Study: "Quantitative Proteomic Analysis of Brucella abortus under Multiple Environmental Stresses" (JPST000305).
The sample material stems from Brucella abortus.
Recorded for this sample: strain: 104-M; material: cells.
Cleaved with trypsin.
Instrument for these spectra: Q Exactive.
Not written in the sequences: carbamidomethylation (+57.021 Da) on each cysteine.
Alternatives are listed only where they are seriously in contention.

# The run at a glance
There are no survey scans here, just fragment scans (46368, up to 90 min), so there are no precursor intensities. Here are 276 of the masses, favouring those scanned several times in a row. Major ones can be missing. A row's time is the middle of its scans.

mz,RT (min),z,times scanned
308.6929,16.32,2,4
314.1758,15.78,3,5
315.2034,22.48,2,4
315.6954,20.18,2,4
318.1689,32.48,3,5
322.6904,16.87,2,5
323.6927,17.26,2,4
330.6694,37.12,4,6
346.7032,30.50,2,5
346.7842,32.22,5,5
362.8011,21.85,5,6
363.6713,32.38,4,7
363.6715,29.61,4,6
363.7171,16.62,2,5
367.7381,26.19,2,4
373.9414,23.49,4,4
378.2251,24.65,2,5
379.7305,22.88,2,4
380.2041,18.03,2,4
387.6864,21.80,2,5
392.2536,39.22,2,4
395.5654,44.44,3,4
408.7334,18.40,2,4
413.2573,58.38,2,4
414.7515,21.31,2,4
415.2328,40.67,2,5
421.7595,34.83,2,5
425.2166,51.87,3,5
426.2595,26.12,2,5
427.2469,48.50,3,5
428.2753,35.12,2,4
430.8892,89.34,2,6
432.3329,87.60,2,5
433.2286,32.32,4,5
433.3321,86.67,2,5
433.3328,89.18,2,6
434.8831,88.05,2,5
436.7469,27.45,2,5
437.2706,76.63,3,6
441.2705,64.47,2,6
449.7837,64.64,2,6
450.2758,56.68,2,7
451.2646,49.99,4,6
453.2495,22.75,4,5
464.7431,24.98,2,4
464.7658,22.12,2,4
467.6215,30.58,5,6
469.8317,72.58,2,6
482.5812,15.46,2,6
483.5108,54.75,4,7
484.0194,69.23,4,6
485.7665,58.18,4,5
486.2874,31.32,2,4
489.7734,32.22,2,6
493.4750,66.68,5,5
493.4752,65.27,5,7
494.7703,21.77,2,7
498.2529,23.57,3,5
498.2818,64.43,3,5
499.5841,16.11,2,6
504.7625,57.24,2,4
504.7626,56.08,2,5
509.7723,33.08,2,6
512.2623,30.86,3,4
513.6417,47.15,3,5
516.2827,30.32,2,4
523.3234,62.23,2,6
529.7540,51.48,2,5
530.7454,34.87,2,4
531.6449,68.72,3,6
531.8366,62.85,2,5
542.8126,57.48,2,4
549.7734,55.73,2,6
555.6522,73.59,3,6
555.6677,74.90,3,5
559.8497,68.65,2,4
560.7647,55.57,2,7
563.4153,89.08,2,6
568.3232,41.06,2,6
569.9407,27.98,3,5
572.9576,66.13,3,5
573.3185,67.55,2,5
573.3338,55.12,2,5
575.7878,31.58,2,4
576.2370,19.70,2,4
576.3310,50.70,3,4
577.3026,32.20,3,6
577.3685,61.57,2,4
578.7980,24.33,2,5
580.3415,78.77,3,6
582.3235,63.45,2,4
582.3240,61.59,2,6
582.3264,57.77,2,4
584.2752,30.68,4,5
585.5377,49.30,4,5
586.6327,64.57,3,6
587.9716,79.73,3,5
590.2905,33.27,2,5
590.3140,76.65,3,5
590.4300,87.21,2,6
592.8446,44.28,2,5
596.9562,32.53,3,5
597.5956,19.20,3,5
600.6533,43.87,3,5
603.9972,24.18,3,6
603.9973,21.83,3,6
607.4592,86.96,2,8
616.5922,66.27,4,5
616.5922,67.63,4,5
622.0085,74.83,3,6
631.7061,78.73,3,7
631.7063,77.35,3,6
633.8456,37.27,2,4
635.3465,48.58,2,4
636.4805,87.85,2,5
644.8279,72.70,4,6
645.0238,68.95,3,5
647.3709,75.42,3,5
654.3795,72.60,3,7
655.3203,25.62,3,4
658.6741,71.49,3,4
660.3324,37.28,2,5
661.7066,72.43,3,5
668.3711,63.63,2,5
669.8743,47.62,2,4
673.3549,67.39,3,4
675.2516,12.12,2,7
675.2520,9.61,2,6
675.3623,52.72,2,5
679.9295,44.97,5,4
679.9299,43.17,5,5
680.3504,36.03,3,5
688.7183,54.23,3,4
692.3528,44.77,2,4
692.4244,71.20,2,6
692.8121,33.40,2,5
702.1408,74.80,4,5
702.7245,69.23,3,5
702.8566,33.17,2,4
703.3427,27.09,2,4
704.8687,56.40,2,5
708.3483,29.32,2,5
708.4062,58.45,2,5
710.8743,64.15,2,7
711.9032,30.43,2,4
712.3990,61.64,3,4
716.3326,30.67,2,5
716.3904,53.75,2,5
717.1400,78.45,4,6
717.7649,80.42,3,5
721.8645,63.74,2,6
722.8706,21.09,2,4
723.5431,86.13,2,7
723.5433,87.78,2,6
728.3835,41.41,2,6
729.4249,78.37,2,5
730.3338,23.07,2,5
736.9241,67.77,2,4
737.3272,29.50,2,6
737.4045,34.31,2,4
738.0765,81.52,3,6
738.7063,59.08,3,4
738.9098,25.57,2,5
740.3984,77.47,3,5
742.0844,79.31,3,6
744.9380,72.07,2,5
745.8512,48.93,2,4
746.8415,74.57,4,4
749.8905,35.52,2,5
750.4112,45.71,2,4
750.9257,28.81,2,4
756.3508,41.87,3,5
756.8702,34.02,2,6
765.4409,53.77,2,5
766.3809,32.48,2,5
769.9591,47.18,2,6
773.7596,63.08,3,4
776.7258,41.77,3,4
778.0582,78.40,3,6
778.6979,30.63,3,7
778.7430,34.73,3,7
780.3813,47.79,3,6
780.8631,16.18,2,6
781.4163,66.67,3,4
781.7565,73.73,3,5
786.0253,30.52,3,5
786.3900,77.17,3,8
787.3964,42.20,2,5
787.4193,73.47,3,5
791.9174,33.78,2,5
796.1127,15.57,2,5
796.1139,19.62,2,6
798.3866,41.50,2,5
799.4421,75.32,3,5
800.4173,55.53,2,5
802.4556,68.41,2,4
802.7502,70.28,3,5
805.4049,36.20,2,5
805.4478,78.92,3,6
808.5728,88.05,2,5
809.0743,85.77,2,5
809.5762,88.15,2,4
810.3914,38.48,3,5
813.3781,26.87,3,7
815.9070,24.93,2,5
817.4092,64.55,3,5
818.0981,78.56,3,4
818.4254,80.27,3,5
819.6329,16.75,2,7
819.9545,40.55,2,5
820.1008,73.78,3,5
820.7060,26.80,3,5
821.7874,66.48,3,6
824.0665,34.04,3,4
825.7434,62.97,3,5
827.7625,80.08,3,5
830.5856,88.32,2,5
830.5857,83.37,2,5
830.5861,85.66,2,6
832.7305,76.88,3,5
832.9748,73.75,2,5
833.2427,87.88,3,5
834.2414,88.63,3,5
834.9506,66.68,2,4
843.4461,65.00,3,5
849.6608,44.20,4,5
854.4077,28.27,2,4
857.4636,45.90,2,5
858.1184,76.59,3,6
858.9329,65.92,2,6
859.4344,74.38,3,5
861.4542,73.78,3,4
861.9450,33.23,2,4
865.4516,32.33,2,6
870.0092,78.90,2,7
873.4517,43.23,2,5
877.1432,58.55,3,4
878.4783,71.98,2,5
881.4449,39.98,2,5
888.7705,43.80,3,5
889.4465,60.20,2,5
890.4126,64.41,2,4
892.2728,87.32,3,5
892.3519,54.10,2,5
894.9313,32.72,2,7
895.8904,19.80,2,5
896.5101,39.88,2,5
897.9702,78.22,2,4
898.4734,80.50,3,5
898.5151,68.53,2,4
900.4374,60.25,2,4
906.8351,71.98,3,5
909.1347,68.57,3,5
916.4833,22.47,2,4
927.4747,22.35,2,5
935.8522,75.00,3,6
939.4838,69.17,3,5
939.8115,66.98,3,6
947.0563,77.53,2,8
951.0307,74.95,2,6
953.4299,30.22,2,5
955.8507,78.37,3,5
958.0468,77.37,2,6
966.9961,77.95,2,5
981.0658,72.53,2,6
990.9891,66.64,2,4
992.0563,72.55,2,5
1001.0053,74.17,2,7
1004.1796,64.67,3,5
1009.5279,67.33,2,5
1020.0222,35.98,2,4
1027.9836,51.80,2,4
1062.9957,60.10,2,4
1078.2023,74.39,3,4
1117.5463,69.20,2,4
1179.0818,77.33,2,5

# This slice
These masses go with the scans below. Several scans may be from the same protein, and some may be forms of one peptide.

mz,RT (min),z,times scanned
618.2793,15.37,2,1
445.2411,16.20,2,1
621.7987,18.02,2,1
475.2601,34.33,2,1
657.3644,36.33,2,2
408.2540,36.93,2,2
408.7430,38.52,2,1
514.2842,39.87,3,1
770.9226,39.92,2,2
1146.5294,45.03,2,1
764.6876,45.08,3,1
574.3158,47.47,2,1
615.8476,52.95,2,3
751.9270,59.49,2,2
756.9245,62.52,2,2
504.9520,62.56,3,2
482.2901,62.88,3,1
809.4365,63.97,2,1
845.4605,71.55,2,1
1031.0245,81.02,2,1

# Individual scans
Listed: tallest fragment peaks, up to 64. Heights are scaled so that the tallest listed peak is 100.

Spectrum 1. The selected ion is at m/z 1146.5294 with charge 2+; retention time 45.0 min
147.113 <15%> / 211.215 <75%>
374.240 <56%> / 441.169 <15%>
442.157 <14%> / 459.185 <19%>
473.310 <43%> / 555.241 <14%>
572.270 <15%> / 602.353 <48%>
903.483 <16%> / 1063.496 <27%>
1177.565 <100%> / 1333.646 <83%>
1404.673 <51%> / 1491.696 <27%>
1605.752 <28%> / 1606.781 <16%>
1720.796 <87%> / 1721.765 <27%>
Candidates, best first:
1) GNTDAIDNSAGVNCSDVEVNIK (prob. 0.99)
Ions assigned:
147.113,y1
374.240,y3
441.169,b5-H2O
442.157,b5-NH3
459.185,b5
473.310,y4
555.241,b6-NH3
572.270,b6
602.353,y5
903.483,y8
1063.496,y9
1177.565,y10
1333.646,y12
1404.673,y13
1491.696,y14
1605.752,y15
1720.796,y16

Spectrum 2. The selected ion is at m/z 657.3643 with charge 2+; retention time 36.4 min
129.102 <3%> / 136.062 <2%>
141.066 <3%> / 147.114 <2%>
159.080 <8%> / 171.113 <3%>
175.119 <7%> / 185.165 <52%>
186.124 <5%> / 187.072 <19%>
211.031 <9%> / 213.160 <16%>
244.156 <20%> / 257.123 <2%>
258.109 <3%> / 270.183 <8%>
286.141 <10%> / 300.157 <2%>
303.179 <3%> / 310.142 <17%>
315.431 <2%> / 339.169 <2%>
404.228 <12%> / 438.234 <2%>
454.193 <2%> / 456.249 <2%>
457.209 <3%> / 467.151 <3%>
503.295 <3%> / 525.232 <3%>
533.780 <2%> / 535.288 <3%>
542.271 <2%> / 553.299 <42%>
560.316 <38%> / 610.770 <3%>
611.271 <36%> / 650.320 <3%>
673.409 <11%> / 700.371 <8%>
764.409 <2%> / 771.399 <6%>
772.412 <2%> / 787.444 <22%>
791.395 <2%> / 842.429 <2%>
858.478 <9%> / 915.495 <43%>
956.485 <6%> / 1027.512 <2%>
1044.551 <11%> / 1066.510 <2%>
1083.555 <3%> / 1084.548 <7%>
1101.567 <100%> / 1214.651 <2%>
Candidates, best first:
1) VIGEGANLGVTQR (prob. 0.99)
Ions assigned:
171.113,int(IG)
175.119,y1
185.165,a2
187.072,int(GE)
213.160,b2
258.109,int(EGA)
270.183,b3
300.157,int(IGE)
303.179,y2
404.228,y3
438.234,b5-H2O
456.249,b5
503.295,y4
560.316,y5
673.409,y6
787.444,y7
858.478,y8
915.495,y9
1027.512,y10-NH3
1044.551,y10
1083.555,y11-H2O
1084.548,y11-NH3
1101.567,y11
1214.651,y12

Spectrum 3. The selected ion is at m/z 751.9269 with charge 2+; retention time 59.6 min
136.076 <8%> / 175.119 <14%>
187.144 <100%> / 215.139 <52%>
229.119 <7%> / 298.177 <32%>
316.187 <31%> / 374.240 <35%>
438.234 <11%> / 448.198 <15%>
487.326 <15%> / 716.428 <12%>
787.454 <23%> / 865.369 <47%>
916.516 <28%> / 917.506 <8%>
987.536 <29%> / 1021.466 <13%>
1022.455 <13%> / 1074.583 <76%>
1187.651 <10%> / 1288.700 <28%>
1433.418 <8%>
Candidates, best first:
1) TITLSAEASAAIGLGK (prob. 0.99)
Ions assigned:
187.144,a2
215.139,b2
298.177,b3-H2O
316.187,b3
374.240,y4
487.326,y5
716.428,y8
787.454,y9
916.516,y10
987.536,y11
1074.583,y12
1187.651,y13
1288.700,y14

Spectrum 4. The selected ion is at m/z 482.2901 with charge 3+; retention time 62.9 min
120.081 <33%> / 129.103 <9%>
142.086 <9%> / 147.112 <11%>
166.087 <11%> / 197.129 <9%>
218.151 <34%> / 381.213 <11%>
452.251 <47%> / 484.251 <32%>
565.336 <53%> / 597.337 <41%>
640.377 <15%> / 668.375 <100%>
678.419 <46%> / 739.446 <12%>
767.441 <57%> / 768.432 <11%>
Candidates, best first:
1) TRPELAVLLAYAK (prob. 0.99)
Ions assigned:
129.103,y1-H2O
147.112,y1
218.151,y2
381.213,y3
452.251,y4
484.251,b4
565.336,y5
597.337,b5
640.377,a6
668.375,b6
678.419,y6
739.446,a7
767.441,b7

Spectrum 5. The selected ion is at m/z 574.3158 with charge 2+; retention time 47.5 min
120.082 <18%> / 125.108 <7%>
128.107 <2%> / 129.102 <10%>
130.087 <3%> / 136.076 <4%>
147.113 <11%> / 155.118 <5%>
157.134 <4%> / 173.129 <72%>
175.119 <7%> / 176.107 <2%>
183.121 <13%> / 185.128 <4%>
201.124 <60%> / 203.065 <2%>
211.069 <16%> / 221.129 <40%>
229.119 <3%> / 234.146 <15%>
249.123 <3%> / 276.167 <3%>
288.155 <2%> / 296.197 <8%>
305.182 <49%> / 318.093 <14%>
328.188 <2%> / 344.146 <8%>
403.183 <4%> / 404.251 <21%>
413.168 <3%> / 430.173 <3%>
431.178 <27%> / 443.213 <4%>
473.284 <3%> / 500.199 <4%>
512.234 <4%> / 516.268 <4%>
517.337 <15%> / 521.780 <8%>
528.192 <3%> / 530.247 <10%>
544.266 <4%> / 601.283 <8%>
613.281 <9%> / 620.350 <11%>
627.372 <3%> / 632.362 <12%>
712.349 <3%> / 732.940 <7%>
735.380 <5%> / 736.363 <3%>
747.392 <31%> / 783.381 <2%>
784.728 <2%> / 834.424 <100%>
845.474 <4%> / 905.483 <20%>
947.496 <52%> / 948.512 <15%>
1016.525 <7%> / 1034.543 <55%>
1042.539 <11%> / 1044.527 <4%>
Candidates, best first:
1) LSLSDDLVASK (prob. 0.99)
Ions assigned:
129.102,y1-H2O
130.087,y1-NH3
147.113,y1
173.129,a2
201.124,b2
203.065,int(SD)
229.119,int(DL)
234.146,y2
288.155,y3-NH3
296.197,b3-H2O
305.182,y3
318.093,int(SDD)
328.188,int(DLV)
344.146,int(DDL)
403.183,int(SLSD)
404.251,y4
431.178,int(LSDD)
443.213,int(DDLV)
516.268,b5
517.337,y5
613.281,b6-H2O
632.362,y6
747.392,y7
834.424,y8
1016.525,y10-H2O
1034.543,y10

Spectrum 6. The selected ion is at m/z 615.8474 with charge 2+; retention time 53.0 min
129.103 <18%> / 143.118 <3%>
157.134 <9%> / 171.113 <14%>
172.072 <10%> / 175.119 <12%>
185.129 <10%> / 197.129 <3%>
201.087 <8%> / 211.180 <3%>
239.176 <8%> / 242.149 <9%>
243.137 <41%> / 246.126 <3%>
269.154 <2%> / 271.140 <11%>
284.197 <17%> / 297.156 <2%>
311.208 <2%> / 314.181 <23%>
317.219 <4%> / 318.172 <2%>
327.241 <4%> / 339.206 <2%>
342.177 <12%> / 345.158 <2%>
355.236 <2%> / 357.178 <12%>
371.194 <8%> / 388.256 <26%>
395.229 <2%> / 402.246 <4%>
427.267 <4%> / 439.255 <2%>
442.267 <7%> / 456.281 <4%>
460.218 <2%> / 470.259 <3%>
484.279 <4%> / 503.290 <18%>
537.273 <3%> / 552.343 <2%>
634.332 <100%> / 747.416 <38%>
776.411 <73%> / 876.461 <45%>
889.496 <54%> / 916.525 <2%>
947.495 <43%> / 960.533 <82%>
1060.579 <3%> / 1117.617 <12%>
Candidates, best first:
1) LGLAELPYQAR (prob. 0.99)
Ions assigned:
143.118,a2
171.113,b2
175.119,y1
242.149,int(GLA)
284.197,b3
327.241,a4
355.236,b4
371.194,int(GLAE)
456.281,a5
460.218,int(PYQA)
484.279,b5
537.273,y4
634.332,y5
747.416,y6
876.461,y7
947.495,y8
1060.579,y9
Another precursor seems to contribute: GGGVALCLTNLR (2+), giving b3 172.072, b4 271.140, b5 342.177, y3 402.246, y6 776.411, y7 889.496, y8 960.533

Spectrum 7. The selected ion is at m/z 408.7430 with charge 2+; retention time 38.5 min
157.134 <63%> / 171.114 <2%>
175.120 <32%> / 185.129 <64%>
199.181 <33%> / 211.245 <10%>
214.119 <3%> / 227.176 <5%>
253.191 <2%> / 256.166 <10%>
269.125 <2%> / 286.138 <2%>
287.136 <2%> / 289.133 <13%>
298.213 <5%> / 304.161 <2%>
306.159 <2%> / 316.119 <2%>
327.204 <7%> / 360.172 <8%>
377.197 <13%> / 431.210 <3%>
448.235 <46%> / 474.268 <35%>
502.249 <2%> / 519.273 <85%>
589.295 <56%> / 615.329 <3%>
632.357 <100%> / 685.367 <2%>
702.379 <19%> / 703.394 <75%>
Candidates, best first:
1) IALAAAMR (prob. 0.99)
Ions assigned:
157.134,a2
175.120,y1
185.129,b2
214.119,int(AAA)
256.166,int(ALA)
289.133,y2-NH3
298.213,b3
306.159,y2
327.204,int(ALAA)
360.172,y3-NH3
377.197,y3
431.210,y4-NH3
448.235,y4
502.249,y5-NH3
519.273,y5
615.329,y6-NH3
632.357,y6
703.394,y7

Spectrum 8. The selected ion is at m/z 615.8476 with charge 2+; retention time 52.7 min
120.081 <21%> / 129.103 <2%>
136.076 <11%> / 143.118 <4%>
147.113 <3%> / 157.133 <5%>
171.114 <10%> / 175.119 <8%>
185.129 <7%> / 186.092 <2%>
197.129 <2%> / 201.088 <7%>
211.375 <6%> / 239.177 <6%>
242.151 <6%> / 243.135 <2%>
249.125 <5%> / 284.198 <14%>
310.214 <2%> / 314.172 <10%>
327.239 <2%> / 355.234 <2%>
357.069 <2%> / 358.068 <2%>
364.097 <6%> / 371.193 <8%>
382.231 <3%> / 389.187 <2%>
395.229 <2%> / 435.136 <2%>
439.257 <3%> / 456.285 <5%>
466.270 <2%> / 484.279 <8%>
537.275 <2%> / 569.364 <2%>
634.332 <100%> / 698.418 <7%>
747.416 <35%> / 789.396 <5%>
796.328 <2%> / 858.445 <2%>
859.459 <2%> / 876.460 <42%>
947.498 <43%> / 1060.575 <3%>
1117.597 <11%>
Same precursor as scan 6 and at about the same time. Shared peaks include scan 6's b5, y1, y4, y5, y6, y7, y8 and y9.
Candidates, best first:
1) LGLAELPYQAR (prob. 0.99)
Ions assigned:
136.076,imm. Y
143.118,a2
157.133,int(LA-CO)
171.114,b2
175.119,y1
185.129,int(LA)
201.088,int(AE)
242.151,int(GLA)
243.135,int(EL)
284.198,b3
314.172,int(LAE)
327.239,a4
355.234,b4
371.193,int(GLAE)
456.285,a5
466.270,b5-H2O
484.279,b5
537.275,y4
634.332,y5
747.416,y6
858.445,y7-H2O
876.460,y7
947.498,y8
1060.575,y9
1117.597,y10

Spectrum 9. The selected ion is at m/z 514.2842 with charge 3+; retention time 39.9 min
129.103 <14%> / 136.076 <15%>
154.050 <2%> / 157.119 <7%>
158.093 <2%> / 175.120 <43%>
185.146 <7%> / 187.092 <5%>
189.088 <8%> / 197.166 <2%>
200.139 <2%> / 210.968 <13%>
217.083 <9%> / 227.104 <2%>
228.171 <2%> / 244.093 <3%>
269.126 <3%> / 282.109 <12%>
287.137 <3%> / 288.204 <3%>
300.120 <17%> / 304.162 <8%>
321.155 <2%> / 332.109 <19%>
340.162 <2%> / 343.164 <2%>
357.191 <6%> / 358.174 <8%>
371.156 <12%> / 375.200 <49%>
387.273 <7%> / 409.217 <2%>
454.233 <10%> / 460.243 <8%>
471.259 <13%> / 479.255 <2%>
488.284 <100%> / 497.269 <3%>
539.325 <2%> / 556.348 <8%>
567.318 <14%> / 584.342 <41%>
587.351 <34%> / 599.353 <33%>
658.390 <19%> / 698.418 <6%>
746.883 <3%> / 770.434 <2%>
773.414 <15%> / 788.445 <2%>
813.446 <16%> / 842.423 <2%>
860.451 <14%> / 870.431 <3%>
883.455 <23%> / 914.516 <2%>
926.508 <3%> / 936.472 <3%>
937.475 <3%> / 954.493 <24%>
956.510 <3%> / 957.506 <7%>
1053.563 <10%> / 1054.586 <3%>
Candidates, best first:
1) KVENLPSDAVLAER (prob. 0.99)
Ions assigned:
158.093,y1-NH3
175.120,y1
228.171,b2
244.093,int(EN)
282.109,int(PSD-H2O)
287.137,y2-NH3
300.120,int(PSD)
304.162,y2
343.164,int(VEN)
357.191,y3-H2O
358.174,y3-NH3
371.156,int(PSDA)
375.200,y3
454.233,b4-NH3
471.259,b4
479.255,y9^2
488.284,y4
556.348,a5
567.318,b5-NH3
584.342,b5
587.351,y5
658.390,y6
773.414,y7
860.451,y8
883.455,b8
937.475,b9-NH3
954.493,b9
957.506,y9
1053.563,b10

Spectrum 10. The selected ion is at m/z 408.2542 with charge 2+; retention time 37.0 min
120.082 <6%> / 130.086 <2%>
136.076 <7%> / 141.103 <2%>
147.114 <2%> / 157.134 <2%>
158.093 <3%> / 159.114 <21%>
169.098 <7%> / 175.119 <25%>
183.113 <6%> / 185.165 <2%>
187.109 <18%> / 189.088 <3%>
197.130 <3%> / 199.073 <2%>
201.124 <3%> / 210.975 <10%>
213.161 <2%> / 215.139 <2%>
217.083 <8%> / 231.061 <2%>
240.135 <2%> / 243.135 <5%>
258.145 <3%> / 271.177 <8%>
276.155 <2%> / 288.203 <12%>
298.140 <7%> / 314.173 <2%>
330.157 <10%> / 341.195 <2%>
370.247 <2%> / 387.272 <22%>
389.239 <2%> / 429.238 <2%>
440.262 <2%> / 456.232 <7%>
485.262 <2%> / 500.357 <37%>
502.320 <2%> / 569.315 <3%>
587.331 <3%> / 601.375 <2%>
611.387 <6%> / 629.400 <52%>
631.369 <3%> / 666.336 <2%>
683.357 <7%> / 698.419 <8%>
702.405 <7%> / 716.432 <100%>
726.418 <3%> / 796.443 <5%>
Candidates, best first:
1) VSELVLR (prob. 0.99)
Ions assigned:
158.093,y1-NH3
159.114,a2
169.098,b2-H2O
175.119,y1
185.165,int(LV-CO)
187.109,b2
189.088,int(SE-CO)
199.073,int(SE-H2O)
213.161,int(LV)
215.139,int(EL-CO)
217.083,int(SE)
243.135,int(EL)
271.177,y2-NH3
288.203,y2
298.140,b3-H2O
370.247,y3-NH3
387.272,y3
429.238,b4
500.357,y4
611.387,y5-H2O
629.400,y5
698.419,y6-H2O
716.432,y6
Another precursor seems to contribute: VDDVLNISGHR (3+), giving y4 456.232, y5 569.315, y6 683.357, y7 796.443

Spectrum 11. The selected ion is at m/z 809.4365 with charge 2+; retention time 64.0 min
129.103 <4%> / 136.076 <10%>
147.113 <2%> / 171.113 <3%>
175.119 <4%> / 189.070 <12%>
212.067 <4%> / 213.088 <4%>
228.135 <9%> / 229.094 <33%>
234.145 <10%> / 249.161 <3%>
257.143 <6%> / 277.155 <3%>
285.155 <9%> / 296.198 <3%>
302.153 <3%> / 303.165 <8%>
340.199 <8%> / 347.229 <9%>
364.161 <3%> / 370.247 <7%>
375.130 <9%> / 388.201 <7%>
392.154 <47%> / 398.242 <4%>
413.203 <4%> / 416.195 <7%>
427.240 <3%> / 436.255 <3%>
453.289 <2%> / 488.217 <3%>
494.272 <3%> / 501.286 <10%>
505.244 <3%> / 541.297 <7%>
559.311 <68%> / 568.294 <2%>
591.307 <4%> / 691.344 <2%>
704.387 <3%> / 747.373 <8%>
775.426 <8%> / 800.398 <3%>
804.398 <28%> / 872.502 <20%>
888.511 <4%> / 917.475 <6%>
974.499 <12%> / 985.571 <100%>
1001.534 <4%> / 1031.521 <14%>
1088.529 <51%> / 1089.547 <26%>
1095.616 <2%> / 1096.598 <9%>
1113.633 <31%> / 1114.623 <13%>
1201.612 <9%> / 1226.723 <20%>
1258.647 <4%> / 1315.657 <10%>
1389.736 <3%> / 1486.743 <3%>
Candidates, best first:
1) NNYLQPLALSLSER (prob. 0.98)
Ions assigned:
136.076,imm. Y
175.119,y1
212.067,b2-NH3
229.094,b2
249.161,int(YL-CO)
277.155,int(YL)
364.161,a3
375.130,b3-NH3
392.154,b3
436.255,y8-NH3^2
488.217,b4-NH3
505.244,b4
591.307,y5
704.387,y6
775.426,y7
888.511,y8
985.571,y9
1095.616,y10-H2O
1096.598,b10-H2O
1113.633,y10
1226.723,y11
Another precursor seems to contribute: MGLGGLGGGLGGMPDLSK (2+), giving y1 147.113, b2 189.070, y2 234.145, b3 302.153, y3 347.229, b5 416.195, y5 559.311, y7 747.373, y8 804.398, y9 917.475, y10 974.499, y11 1031.521, y14 1258.647

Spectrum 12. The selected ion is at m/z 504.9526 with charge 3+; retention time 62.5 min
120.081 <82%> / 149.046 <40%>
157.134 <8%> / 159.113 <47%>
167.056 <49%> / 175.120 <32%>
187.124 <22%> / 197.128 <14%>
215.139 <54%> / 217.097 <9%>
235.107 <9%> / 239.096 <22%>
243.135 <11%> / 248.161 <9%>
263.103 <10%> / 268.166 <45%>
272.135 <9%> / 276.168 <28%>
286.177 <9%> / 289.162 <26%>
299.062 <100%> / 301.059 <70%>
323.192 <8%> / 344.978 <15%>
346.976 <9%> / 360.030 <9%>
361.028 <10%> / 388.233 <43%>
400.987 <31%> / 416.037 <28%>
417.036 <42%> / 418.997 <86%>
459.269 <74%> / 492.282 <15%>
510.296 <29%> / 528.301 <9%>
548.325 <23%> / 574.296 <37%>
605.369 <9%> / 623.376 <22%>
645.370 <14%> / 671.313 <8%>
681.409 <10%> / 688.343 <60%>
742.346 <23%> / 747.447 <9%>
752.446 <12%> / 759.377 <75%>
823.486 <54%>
Candidates, best first:
1) EIIATLLANDAVNR (prob. 0.99)
Ions assigned:
175.120,y1
215.139,a2
243.135,b2
268.166,int(IAT-H2O)
272.135,y2-NH3
286.177,int(IAT)
289.162,y2
388.233,y3
459.269,y4
510.296,b5-H2O
528.301,b5
574.296,y5
623.376,b6-H2O
671.313,y6-NH3
688.343,y6
742.346,y7-NH3
759.377,y7

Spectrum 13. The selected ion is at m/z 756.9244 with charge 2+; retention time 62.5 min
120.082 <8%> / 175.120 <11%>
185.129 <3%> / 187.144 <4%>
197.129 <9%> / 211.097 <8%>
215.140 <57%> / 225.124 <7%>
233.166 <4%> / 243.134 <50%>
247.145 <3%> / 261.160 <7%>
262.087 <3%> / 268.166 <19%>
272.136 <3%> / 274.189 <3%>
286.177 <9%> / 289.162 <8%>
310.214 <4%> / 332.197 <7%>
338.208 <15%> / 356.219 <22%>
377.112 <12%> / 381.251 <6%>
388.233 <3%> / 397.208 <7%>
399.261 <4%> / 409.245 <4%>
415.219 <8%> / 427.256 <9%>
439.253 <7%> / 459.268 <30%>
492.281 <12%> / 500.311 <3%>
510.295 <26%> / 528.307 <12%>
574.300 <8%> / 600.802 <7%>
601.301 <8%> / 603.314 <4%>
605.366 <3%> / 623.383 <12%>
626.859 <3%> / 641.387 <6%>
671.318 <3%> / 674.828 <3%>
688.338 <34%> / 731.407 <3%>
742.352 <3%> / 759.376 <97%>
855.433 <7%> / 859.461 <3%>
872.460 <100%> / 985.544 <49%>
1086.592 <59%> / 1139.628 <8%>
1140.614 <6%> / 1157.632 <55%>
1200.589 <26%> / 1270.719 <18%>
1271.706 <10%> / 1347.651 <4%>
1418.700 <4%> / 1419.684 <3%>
Same neutral mass as scan 12, in a different charge state and at about the same time. Recurring here: scan 12's b5, y1, y2, y3, y4, y5, y6 and y7.
Candidates, best first:
1) EIIATLLANDAVNR (prob. 0.99)
Ions assigned:
175.120,y1
185.129,int(IA)
215.140,a2
225.124,b2-H2O
243.134,b2
268.166,int(IAT-H2O)
272.136,y2-NH3
286.177,int(IAT)
289.162,y2
338.208,b3-H2O
356.219,b3
388.233,y3
399.261,a4
409.245,b4-H2O
427.256,b4
459.268,y4
500.311,a5
510.295,b5-H2O
528.307,b5
574.300,y5
623.383,b6-H2O
626.859,y12-H2O^2
641.387,b6
671.318,y6-NH3
688.338,y6
742.352,y7-NH3
759.376,y7
855.433,y8-NH3
872.460,y8
985.544,y9
1086.592,y10
1139.628,y11-H2O
1140.614,y11-NH3
1157.632,y11
1270.719,y12
Another precursor seems to contribute: M[Oxidation]NDLVFIAFPDEQKAEEVR (3+), giving b2 262.087, y2 274.189, b3 377.112, y5 603.314, y6 731.407, y7 859.461, y10 1200.589, y11 1347.651, y12 1418.700

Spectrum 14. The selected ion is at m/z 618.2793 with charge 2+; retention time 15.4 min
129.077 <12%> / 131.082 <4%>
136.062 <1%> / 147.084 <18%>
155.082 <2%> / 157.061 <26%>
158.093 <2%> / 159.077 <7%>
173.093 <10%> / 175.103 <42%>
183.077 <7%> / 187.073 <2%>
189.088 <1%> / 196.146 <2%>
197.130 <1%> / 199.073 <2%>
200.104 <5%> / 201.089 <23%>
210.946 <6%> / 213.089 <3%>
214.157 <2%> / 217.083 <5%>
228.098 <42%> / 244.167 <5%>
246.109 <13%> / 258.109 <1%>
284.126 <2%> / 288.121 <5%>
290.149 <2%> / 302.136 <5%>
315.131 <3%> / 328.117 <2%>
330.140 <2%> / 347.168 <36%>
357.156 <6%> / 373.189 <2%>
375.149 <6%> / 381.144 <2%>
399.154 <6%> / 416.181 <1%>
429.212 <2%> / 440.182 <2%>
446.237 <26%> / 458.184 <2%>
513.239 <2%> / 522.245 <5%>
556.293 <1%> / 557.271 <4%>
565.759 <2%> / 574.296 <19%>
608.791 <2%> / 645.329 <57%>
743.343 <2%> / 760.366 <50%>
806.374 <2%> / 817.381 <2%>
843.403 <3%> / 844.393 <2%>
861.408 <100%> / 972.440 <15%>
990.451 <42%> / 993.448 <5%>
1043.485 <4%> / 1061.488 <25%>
Candidates, best first:
1) SSAETDAQVGDR (prob. 0.99)
Ions assigned:
131.082,int(SA-CO)
157.061,b2-H2O
158.093,y1-NH3
159.077,int(SA)
173.093,int(AE-CO)
183.077,int(AE-H2O)
187.073,int(DA)
189.088,int(TD-CO)
199.073,int(TD-H2O)
200.104,int(AQ)
201.089,int(AE)
217.083,int(TD)
228.098,b3-H2O
246.109,b3
284.126,int(AET-H2O)
288.121,int(SAE)
290.149,y2
302.136,int(AET)
315.131,int(DAQ)
330.140,y3-NH3
347.168,y3
375.149,b4
416.181,int(TDAQ)
429.212,y4-NH3
446.237,y4
458.184,b5-H2O
522.245,y10-H2O^2
557.271,y5-NH3
565.759,y11-H2O^2
574.296,y5
645.329,y6
760.366,y7
843.403,y8-H2O
861.408,y8
972.440,y9-H2O
990.451,y9
1043.485,y10-H2O
1061.488,y10

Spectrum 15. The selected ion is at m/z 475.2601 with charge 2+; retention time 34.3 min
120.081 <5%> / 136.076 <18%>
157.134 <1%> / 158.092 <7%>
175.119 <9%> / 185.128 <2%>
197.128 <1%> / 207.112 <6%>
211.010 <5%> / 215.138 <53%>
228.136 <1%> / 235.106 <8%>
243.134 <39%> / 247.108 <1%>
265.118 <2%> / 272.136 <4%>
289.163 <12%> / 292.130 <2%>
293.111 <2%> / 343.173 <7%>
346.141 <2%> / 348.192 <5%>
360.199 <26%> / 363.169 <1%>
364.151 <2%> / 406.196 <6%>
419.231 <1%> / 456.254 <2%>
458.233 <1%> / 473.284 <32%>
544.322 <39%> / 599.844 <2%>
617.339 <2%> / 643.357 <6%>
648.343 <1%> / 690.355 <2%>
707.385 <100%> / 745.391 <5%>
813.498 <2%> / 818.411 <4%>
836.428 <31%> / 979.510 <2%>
Candidates, best first:
1) IEYALAGGR (prob. 0.99)
Ions assigned:
136.076,imm. Y
157.134,int(AL-CO)
158.092,y1-NH3
175.119,y1
185.128,int(AL)
215.138,a2
243.134,b2
265.118,int(EY-CO)
272.136,y3-NH3
289.163,y3
293.111,int(EY)
343.173,y4-NH3
346.141,int(EYA-H2O)
348.192,int(YAL)
360.199,y4
364.151,int(EYA)
406.196,b3
419.231,int(YALA)
456.254,y5-NH3
473.284,y5
544.322,y6
690.355,y7-NH3
707.385,y7
818.411,y8-H2O
836.428,y8

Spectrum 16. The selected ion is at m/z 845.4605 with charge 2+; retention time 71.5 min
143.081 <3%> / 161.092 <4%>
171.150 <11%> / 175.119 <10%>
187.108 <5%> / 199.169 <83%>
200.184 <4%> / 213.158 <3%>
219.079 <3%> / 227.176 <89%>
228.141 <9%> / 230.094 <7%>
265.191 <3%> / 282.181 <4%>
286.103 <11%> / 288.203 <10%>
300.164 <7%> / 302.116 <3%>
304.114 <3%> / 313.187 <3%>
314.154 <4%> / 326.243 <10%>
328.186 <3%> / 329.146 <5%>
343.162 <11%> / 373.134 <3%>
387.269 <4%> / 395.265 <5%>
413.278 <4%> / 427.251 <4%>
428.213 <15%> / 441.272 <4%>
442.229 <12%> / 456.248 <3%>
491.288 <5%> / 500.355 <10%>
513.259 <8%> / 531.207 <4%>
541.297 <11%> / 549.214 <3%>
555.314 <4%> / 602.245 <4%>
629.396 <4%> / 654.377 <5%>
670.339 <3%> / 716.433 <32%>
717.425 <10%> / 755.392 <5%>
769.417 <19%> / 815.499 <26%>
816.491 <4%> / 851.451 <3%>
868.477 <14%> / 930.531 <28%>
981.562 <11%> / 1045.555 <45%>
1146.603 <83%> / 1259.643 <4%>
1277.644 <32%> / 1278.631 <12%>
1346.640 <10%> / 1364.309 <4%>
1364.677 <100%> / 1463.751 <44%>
Against scan 10, the neutral mass is about 874.41 Da heavier. The peaks in common include that scan's y1, y2, y3, y4, y5 and y6.
Candidates, best first:
1) LLVSMTDDVSELVLR (prob. 0.99)
Ions assigned:
175.119,y1
187.108,int(VS)
213.158,int(LV)
219.079,int(SM)
227.176,b2
288.203,y2
326.243,b3
387.269,y3
395.265,b4-H2O
413.278,b4
500.355,y4
629.396,y5
716.433,y6
815.499,y7
930.531,y8
1045.555,y9
1146.603,y10
1259.643,y11-H2O
1277.644,y11
1364.677,y12
1463.751,y13
Another precursor seems to contribute: VVNDIIDVISSESSAAA (2+), giving y2 161.092, b3 313.187, b4 428.213, b5 541.297, b8 868.477, b9 981.562

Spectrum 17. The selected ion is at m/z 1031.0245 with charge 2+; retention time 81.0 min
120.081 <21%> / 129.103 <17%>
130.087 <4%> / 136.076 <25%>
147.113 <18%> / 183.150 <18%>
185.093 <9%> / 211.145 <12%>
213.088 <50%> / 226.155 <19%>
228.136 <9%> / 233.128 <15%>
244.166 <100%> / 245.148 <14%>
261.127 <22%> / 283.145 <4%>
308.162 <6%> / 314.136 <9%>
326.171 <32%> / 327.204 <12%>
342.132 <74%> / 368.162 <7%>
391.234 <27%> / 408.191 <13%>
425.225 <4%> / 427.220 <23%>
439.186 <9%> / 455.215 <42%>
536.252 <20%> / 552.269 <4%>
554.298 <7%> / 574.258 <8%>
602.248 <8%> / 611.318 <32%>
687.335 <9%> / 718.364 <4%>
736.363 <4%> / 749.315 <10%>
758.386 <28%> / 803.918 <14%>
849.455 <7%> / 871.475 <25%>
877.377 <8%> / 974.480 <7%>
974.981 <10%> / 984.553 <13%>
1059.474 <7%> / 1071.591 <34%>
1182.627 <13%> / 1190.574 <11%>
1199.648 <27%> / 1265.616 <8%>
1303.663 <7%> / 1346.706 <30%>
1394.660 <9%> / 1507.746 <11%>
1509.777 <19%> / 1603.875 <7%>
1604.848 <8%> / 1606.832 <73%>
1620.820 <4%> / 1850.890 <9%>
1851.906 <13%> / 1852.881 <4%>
Candidates, best first:
1) LPDEPYFQSLLFGYFPK (prob. 0.99)
Ions assigned:
120.081,imm. F
129.103,y1-H2O
130.087,y1-NH3
136.076,imm. Y
147.113,y1
183.150,a2
185.093,int(PD-CO)
211.145,b2
213.088,int(PD)
226.155,y2-H2O
244.166,y2
308.162,b3-H2O
326.171,b3
342.132,int(PDE)
368.162,int(FGY)
391.234,y3
408.191,int(PYF)
427.220,a4
439.186,int(PDEP)
455.215,b4
536.252,int(PYFQ)
552.269,b5
554.298,y4
602.248,int(PDEPY)
611.318,y5
736.363,int(PYFQSL)
749.315,int(PDEPYF)
758.386,y6
803.918,y13^2
871.475,y7
974.480,y16^2
974.981,y16^2 isotope
984.553,y8
1059.474,b9-H2O
1071.591,y9
1182.627,y10-NH3
1190.574,b10
1199.648,y10
1303.663,b11
1346.706,y11
1507.746,b13
1509.777,y12
1606.832,y13
1850.890,y15
1851.906,y15 isotope

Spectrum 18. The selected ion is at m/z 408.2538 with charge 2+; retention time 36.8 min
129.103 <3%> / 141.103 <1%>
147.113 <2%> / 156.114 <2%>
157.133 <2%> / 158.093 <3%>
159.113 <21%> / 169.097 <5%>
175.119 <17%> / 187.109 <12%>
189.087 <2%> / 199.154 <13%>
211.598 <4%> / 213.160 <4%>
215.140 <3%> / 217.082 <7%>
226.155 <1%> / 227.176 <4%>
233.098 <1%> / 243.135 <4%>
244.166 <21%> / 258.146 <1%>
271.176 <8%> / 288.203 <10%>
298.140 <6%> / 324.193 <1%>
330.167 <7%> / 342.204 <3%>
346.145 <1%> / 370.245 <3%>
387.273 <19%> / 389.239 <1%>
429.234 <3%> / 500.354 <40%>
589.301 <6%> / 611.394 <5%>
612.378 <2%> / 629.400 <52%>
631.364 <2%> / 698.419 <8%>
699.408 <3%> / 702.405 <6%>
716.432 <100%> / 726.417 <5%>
Same precursor as scan 10 and at about the same time. The peaks in common include that scan's b2, b4, y1, y2, y3, y4, y5 and y6.
Candidates, best first:
1) VSELVLR (prob. 0.99)
Ions assigned:
158.093,y1-NH3
159.113,a2
169.097,b2-H2O
175.119,y1
187.109,b2
189.087,int(SE-CO)
213.160,int(LV)
215.140,int(EL-CO)
217.082,int(SE)
243.135,int(EL)
271.176,y2-NH3
288.203,y2
298.140,b3-H2O
324.193,int(ELV-H2O)
330.167,int(SEL)
342.204,int(ELV)
370.245,y3-NH3
387.273,y3
429.234,b4
500.354,y4
611.394,y5-H2O
612.378,y5-NH3
629.400,y5
698.419,y6-H2O
699.408,y6-NH3
716.432,y6

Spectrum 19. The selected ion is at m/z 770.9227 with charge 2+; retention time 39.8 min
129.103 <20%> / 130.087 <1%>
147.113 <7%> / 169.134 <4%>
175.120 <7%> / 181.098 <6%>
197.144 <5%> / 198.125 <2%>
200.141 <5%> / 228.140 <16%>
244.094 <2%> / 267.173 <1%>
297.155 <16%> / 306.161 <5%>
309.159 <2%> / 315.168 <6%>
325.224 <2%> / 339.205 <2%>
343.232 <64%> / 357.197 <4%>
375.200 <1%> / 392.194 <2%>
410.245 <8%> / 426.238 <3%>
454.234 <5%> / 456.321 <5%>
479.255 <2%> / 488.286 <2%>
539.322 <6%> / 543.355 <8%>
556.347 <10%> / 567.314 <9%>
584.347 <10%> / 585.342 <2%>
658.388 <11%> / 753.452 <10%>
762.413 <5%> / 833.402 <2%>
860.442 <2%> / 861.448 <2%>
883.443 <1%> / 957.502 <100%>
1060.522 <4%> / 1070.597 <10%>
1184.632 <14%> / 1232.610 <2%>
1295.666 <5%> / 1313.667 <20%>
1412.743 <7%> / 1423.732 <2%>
The same neutral mass as scan 9, in a different charge state and at about the same time. The peaks in common include scan 9's b8, y1, y3, y4, y6, y8, y9 and y9^2.
Candidates, best first:
1) KVENLPSDAVLAER (prob. 0.99)
Ions assigned:
175.120,y1
244.094,int(EN)
339.205,b3-H2O
375.200,y3
454.234,b4-NH3
479.255,y9^2
488.286,y4
556.347,a5
567.314,b5-NH3
584.347,b5
658.388,y6
762.413,precursor-NH3^2
860.442,y8
861.448,y8 isotope
883.443,b8
957.502,y9
1070.597,y10
1184.632,y11
1295.666,y12-H2O
1313.667,y12
1412.743,y13

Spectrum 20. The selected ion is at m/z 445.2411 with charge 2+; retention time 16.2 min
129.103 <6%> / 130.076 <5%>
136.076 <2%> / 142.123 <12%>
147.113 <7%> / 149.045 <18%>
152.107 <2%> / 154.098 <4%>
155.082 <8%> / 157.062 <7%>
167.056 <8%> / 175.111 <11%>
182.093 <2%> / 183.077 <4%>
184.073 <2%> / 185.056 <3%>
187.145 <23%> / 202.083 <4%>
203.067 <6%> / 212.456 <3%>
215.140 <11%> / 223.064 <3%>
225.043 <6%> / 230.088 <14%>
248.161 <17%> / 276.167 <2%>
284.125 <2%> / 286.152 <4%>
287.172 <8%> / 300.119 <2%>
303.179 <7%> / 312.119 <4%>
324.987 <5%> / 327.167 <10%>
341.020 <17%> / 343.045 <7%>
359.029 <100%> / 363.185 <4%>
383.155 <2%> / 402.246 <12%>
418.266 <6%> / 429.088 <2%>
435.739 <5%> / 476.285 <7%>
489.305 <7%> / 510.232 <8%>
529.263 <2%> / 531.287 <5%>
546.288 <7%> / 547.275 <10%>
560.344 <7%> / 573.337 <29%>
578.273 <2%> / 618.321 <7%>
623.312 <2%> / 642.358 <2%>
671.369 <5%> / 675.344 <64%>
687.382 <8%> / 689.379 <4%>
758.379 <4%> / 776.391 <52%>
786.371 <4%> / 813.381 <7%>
Candidates, best first:
1) ITGSEVGAR (prob. 0.99)
Ions assigned:
187.145,a2
215.140,b2
286.152,y3-NH3
303.179,y3
402.246,y4
531.287,y5
618.321,y6
675.344,y7
758.379,y8-H2O
776.391,y8

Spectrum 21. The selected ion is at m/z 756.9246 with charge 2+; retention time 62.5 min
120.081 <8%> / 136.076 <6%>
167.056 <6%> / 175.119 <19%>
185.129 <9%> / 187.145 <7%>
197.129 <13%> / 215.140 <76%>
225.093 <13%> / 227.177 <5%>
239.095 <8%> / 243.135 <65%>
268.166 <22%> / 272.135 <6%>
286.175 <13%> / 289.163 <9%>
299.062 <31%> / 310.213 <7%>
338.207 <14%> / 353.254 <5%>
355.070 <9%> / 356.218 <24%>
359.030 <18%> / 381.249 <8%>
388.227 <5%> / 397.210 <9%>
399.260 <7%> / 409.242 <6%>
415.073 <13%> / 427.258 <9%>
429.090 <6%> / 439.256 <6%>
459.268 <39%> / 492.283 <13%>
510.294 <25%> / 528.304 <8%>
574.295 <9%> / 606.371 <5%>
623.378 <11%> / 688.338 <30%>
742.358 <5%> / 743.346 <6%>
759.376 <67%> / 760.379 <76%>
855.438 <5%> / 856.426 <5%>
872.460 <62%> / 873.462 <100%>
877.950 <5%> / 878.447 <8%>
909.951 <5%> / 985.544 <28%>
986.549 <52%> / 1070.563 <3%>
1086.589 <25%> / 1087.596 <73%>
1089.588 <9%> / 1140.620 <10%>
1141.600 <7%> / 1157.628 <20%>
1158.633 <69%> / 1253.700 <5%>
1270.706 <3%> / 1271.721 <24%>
The same precursor as scan 13 and at about the same time. Recurring here: scan 13's y5, y6, y7, y8, y9, y10, y11 and y12.
Candidates, best first:
1) EIIATLLANDAVNR (prob. 0.99)
Ions assigned:
175.119,y1
185.129,int(IA)
215.140,a2
227.177,int(II)
243.135,b2
268.166,int(IAT-H2O)
272.135,y2-NH3
286.175,int(IAT)
289.163,y2
338.207,b3-H2O
356.218,b3
388.227,y3
399.260,a4
409.242,b4-H2O
427.258,b4
459.268,y4
510.294,b5-H2O
528.304,b5
574.295,y5
623.378,b6-H2O
688.338,y6
759.376,y7
855.438,y8-NH3
872.460,y8
985.544,y9
1086.589,y10
1157.628,y11
1270.706,y12

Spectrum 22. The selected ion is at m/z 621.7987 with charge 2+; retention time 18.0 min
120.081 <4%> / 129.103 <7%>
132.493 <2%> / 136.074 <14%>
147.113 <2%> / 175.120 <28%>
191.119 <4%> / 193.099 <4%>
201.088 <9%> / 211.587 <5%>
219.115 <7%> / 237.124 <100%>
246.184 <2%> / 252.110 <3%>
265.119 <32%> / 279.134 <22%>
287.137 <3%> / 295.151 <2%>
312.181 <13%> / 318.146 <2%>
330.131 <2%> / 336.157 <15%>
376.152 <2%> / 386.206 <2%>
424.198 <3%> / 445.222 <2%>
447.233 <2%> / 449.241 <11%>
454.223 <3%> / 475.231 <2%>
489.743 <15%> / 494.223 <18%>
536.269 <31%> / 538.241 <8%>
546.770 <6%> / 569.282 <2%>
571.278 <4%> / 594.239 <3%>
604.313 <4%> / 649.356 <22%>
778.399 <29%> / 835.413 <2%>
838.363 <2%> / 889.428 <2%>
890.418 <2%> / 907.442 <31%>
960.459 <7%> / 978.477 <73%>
Candidates, best first:
1) TYAEEISHHR (prob. 0.99)
Ions assigned:
136.074,imm. Y
175.120,y1
201.088,int(AE)
237.124,a2
265.119,b2
295.151,y2-NH3
312.181,y2
318.146,b3-H2O
330.131,int(AEE)
336.157,b3
445.222,y7-H2O^2
449.241,y3
454.223,y7^2
489.743,y8^2
536.269,y4
571.278,y9^2
594.239,b5
649.356,y5
778.399,y6
889.428,y7-H2O
890.418,y7-NH3
907.442,y7
960.459,y8-H2O
978.477,y8

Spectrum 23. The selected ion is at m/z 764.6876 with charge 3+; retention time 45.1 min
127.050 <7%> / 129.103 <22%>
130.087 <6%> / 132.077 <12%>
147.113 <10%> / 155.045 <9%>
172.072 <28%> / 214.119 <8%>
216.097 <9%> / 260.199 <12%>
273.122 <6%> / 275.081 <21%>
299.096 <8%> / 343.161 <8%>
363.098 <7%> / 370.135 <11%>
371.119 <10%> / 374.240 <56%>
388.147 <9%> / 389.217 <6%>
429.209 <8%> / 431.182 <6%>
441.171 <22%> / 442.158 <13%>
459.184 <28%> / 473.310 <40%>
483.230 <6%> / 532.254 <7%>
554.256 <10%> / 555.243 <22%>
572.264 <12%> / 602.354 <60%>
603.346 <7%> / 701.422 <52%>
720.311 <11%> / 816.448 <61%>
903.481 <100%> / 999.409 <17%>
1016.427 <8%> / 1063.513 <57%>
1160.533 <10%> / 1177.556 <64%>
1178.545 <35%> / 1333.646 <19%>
Same neutral mass as scan 1, in a different charge state and at about the same time. The peaks in common include scan 1's y1, y3, y4, y5, y8, y9, y10 and y12.
Candidates, best first:
1) GNTDAIDNSAGVNCSDVEVNIK (prob. 0.99)
Ions assigned:
129.103,y1-H2O
130.087,y1-NH3
147.113,y1
155.045,b2-NH3
172.072,b2
214.119,int(VN)
216.097,int(NT)
260.199,y2
273.122,b3
275.081,int(NC)
343.161,int(IDN)
363.098,int(CSD)
370.135,b4-H2O
371.119,b4-NH3
374.240,y3
388.147,b4
431.182,int(SDVE)
441.171,b5-H2O
442.158,b5-NH3
459.184,b5
473.310,y4
532.254,y9^2
554.256,b6-H2O
555.243,b6-NH3
572.264,b6
602.354,y5
701.422,y6
816.448,y7
903.481,y8
999.409,b11-NH3
1016.427,b11
1063.513,y9
1160.533,y10-NH3
1177.556,y10
1333.646,y12

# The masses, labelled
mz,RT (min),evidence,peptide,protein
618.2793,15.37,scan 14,SSAETDAQVGDR,Uncharacterized protein (Q57B70)
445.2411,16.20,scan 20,ITGSEVGAR,Uncharacterized protein (Q57B70)
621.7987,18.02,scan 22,TYAEEISHHR,Uncharacterized protein (Q57B70)
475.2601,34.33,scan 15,IEYALAGGR,Uncharacterized protein (Q57B70)
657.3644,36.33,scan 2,VIGEGANLGVTQR,Uncharacterized protein (Q57B70)
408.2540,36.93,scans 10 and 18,VSELVLR,Uncharacterized protein (Q57B70)
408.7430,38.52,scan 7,IALAAAMR,Uncharacterized protein (Q57B70)
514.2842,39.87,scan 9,KVENLPSDAVLAER,Uncharacterized protein (Q57B70)
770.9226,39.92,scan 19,KVENLPSDAVLAER,Uncharacterized protein (Q57B70)
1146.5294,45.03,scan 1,GNTDAIDNSAGVNCSDVEVNIK,Uncharacterized protein (Q57B70)
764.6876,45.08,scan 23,GNTDAIDNSAGVNCSDVEVNIK,Uncharacterized protein (Q57B70)
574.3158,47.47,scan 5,LSLSDDLVASK,Uncharacterized protein (Q57B70)
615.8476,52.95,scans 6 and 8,LGLAELPYQAR,Uncharacterized protein (Q57B70)
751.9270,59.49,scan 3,TITLSAEASAAIGLGK,Uncharacterized protein (Q57B70)
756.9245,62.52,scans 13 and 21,EIIATLLANDAVNR,Uncharacterized protein (Q57B70)
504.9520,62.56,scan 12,EIIATLLANDAVNR,Uncharacterized protein (Q57B70)
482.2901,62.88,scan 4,TRPELAVLLAYAK,Uncharacterized protein (Q57B70)
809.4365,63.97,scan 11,NNYLQPLALSLSER,Uncharacterized protein (Q57B70)
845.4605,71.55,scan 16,LLVSMTDDVSELVLR,Uncharacterized protein (Q57B70)
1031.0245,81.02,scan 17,LPDEPYFQSLLFGYFPK,Uncharacterized protein (Q57B70)

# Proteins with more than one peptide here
- Scans 1, 2, 3, 4, 5, 6, 7, 8, 9, 10, 11, 12, 13, 14, 15, 16, 17, 18, 19, 20, 21, 22 and 23: 17 peptides of Uncharacterized protein (BruAb1_1798, Q57B70). These scans cover residues 1054-1069, 1100-1111, 1118-1139, 1142-1180, 1192-1231, 1245-1258, 1266-1306, 1311-1320 and 1324-1337 of its 1600 residues.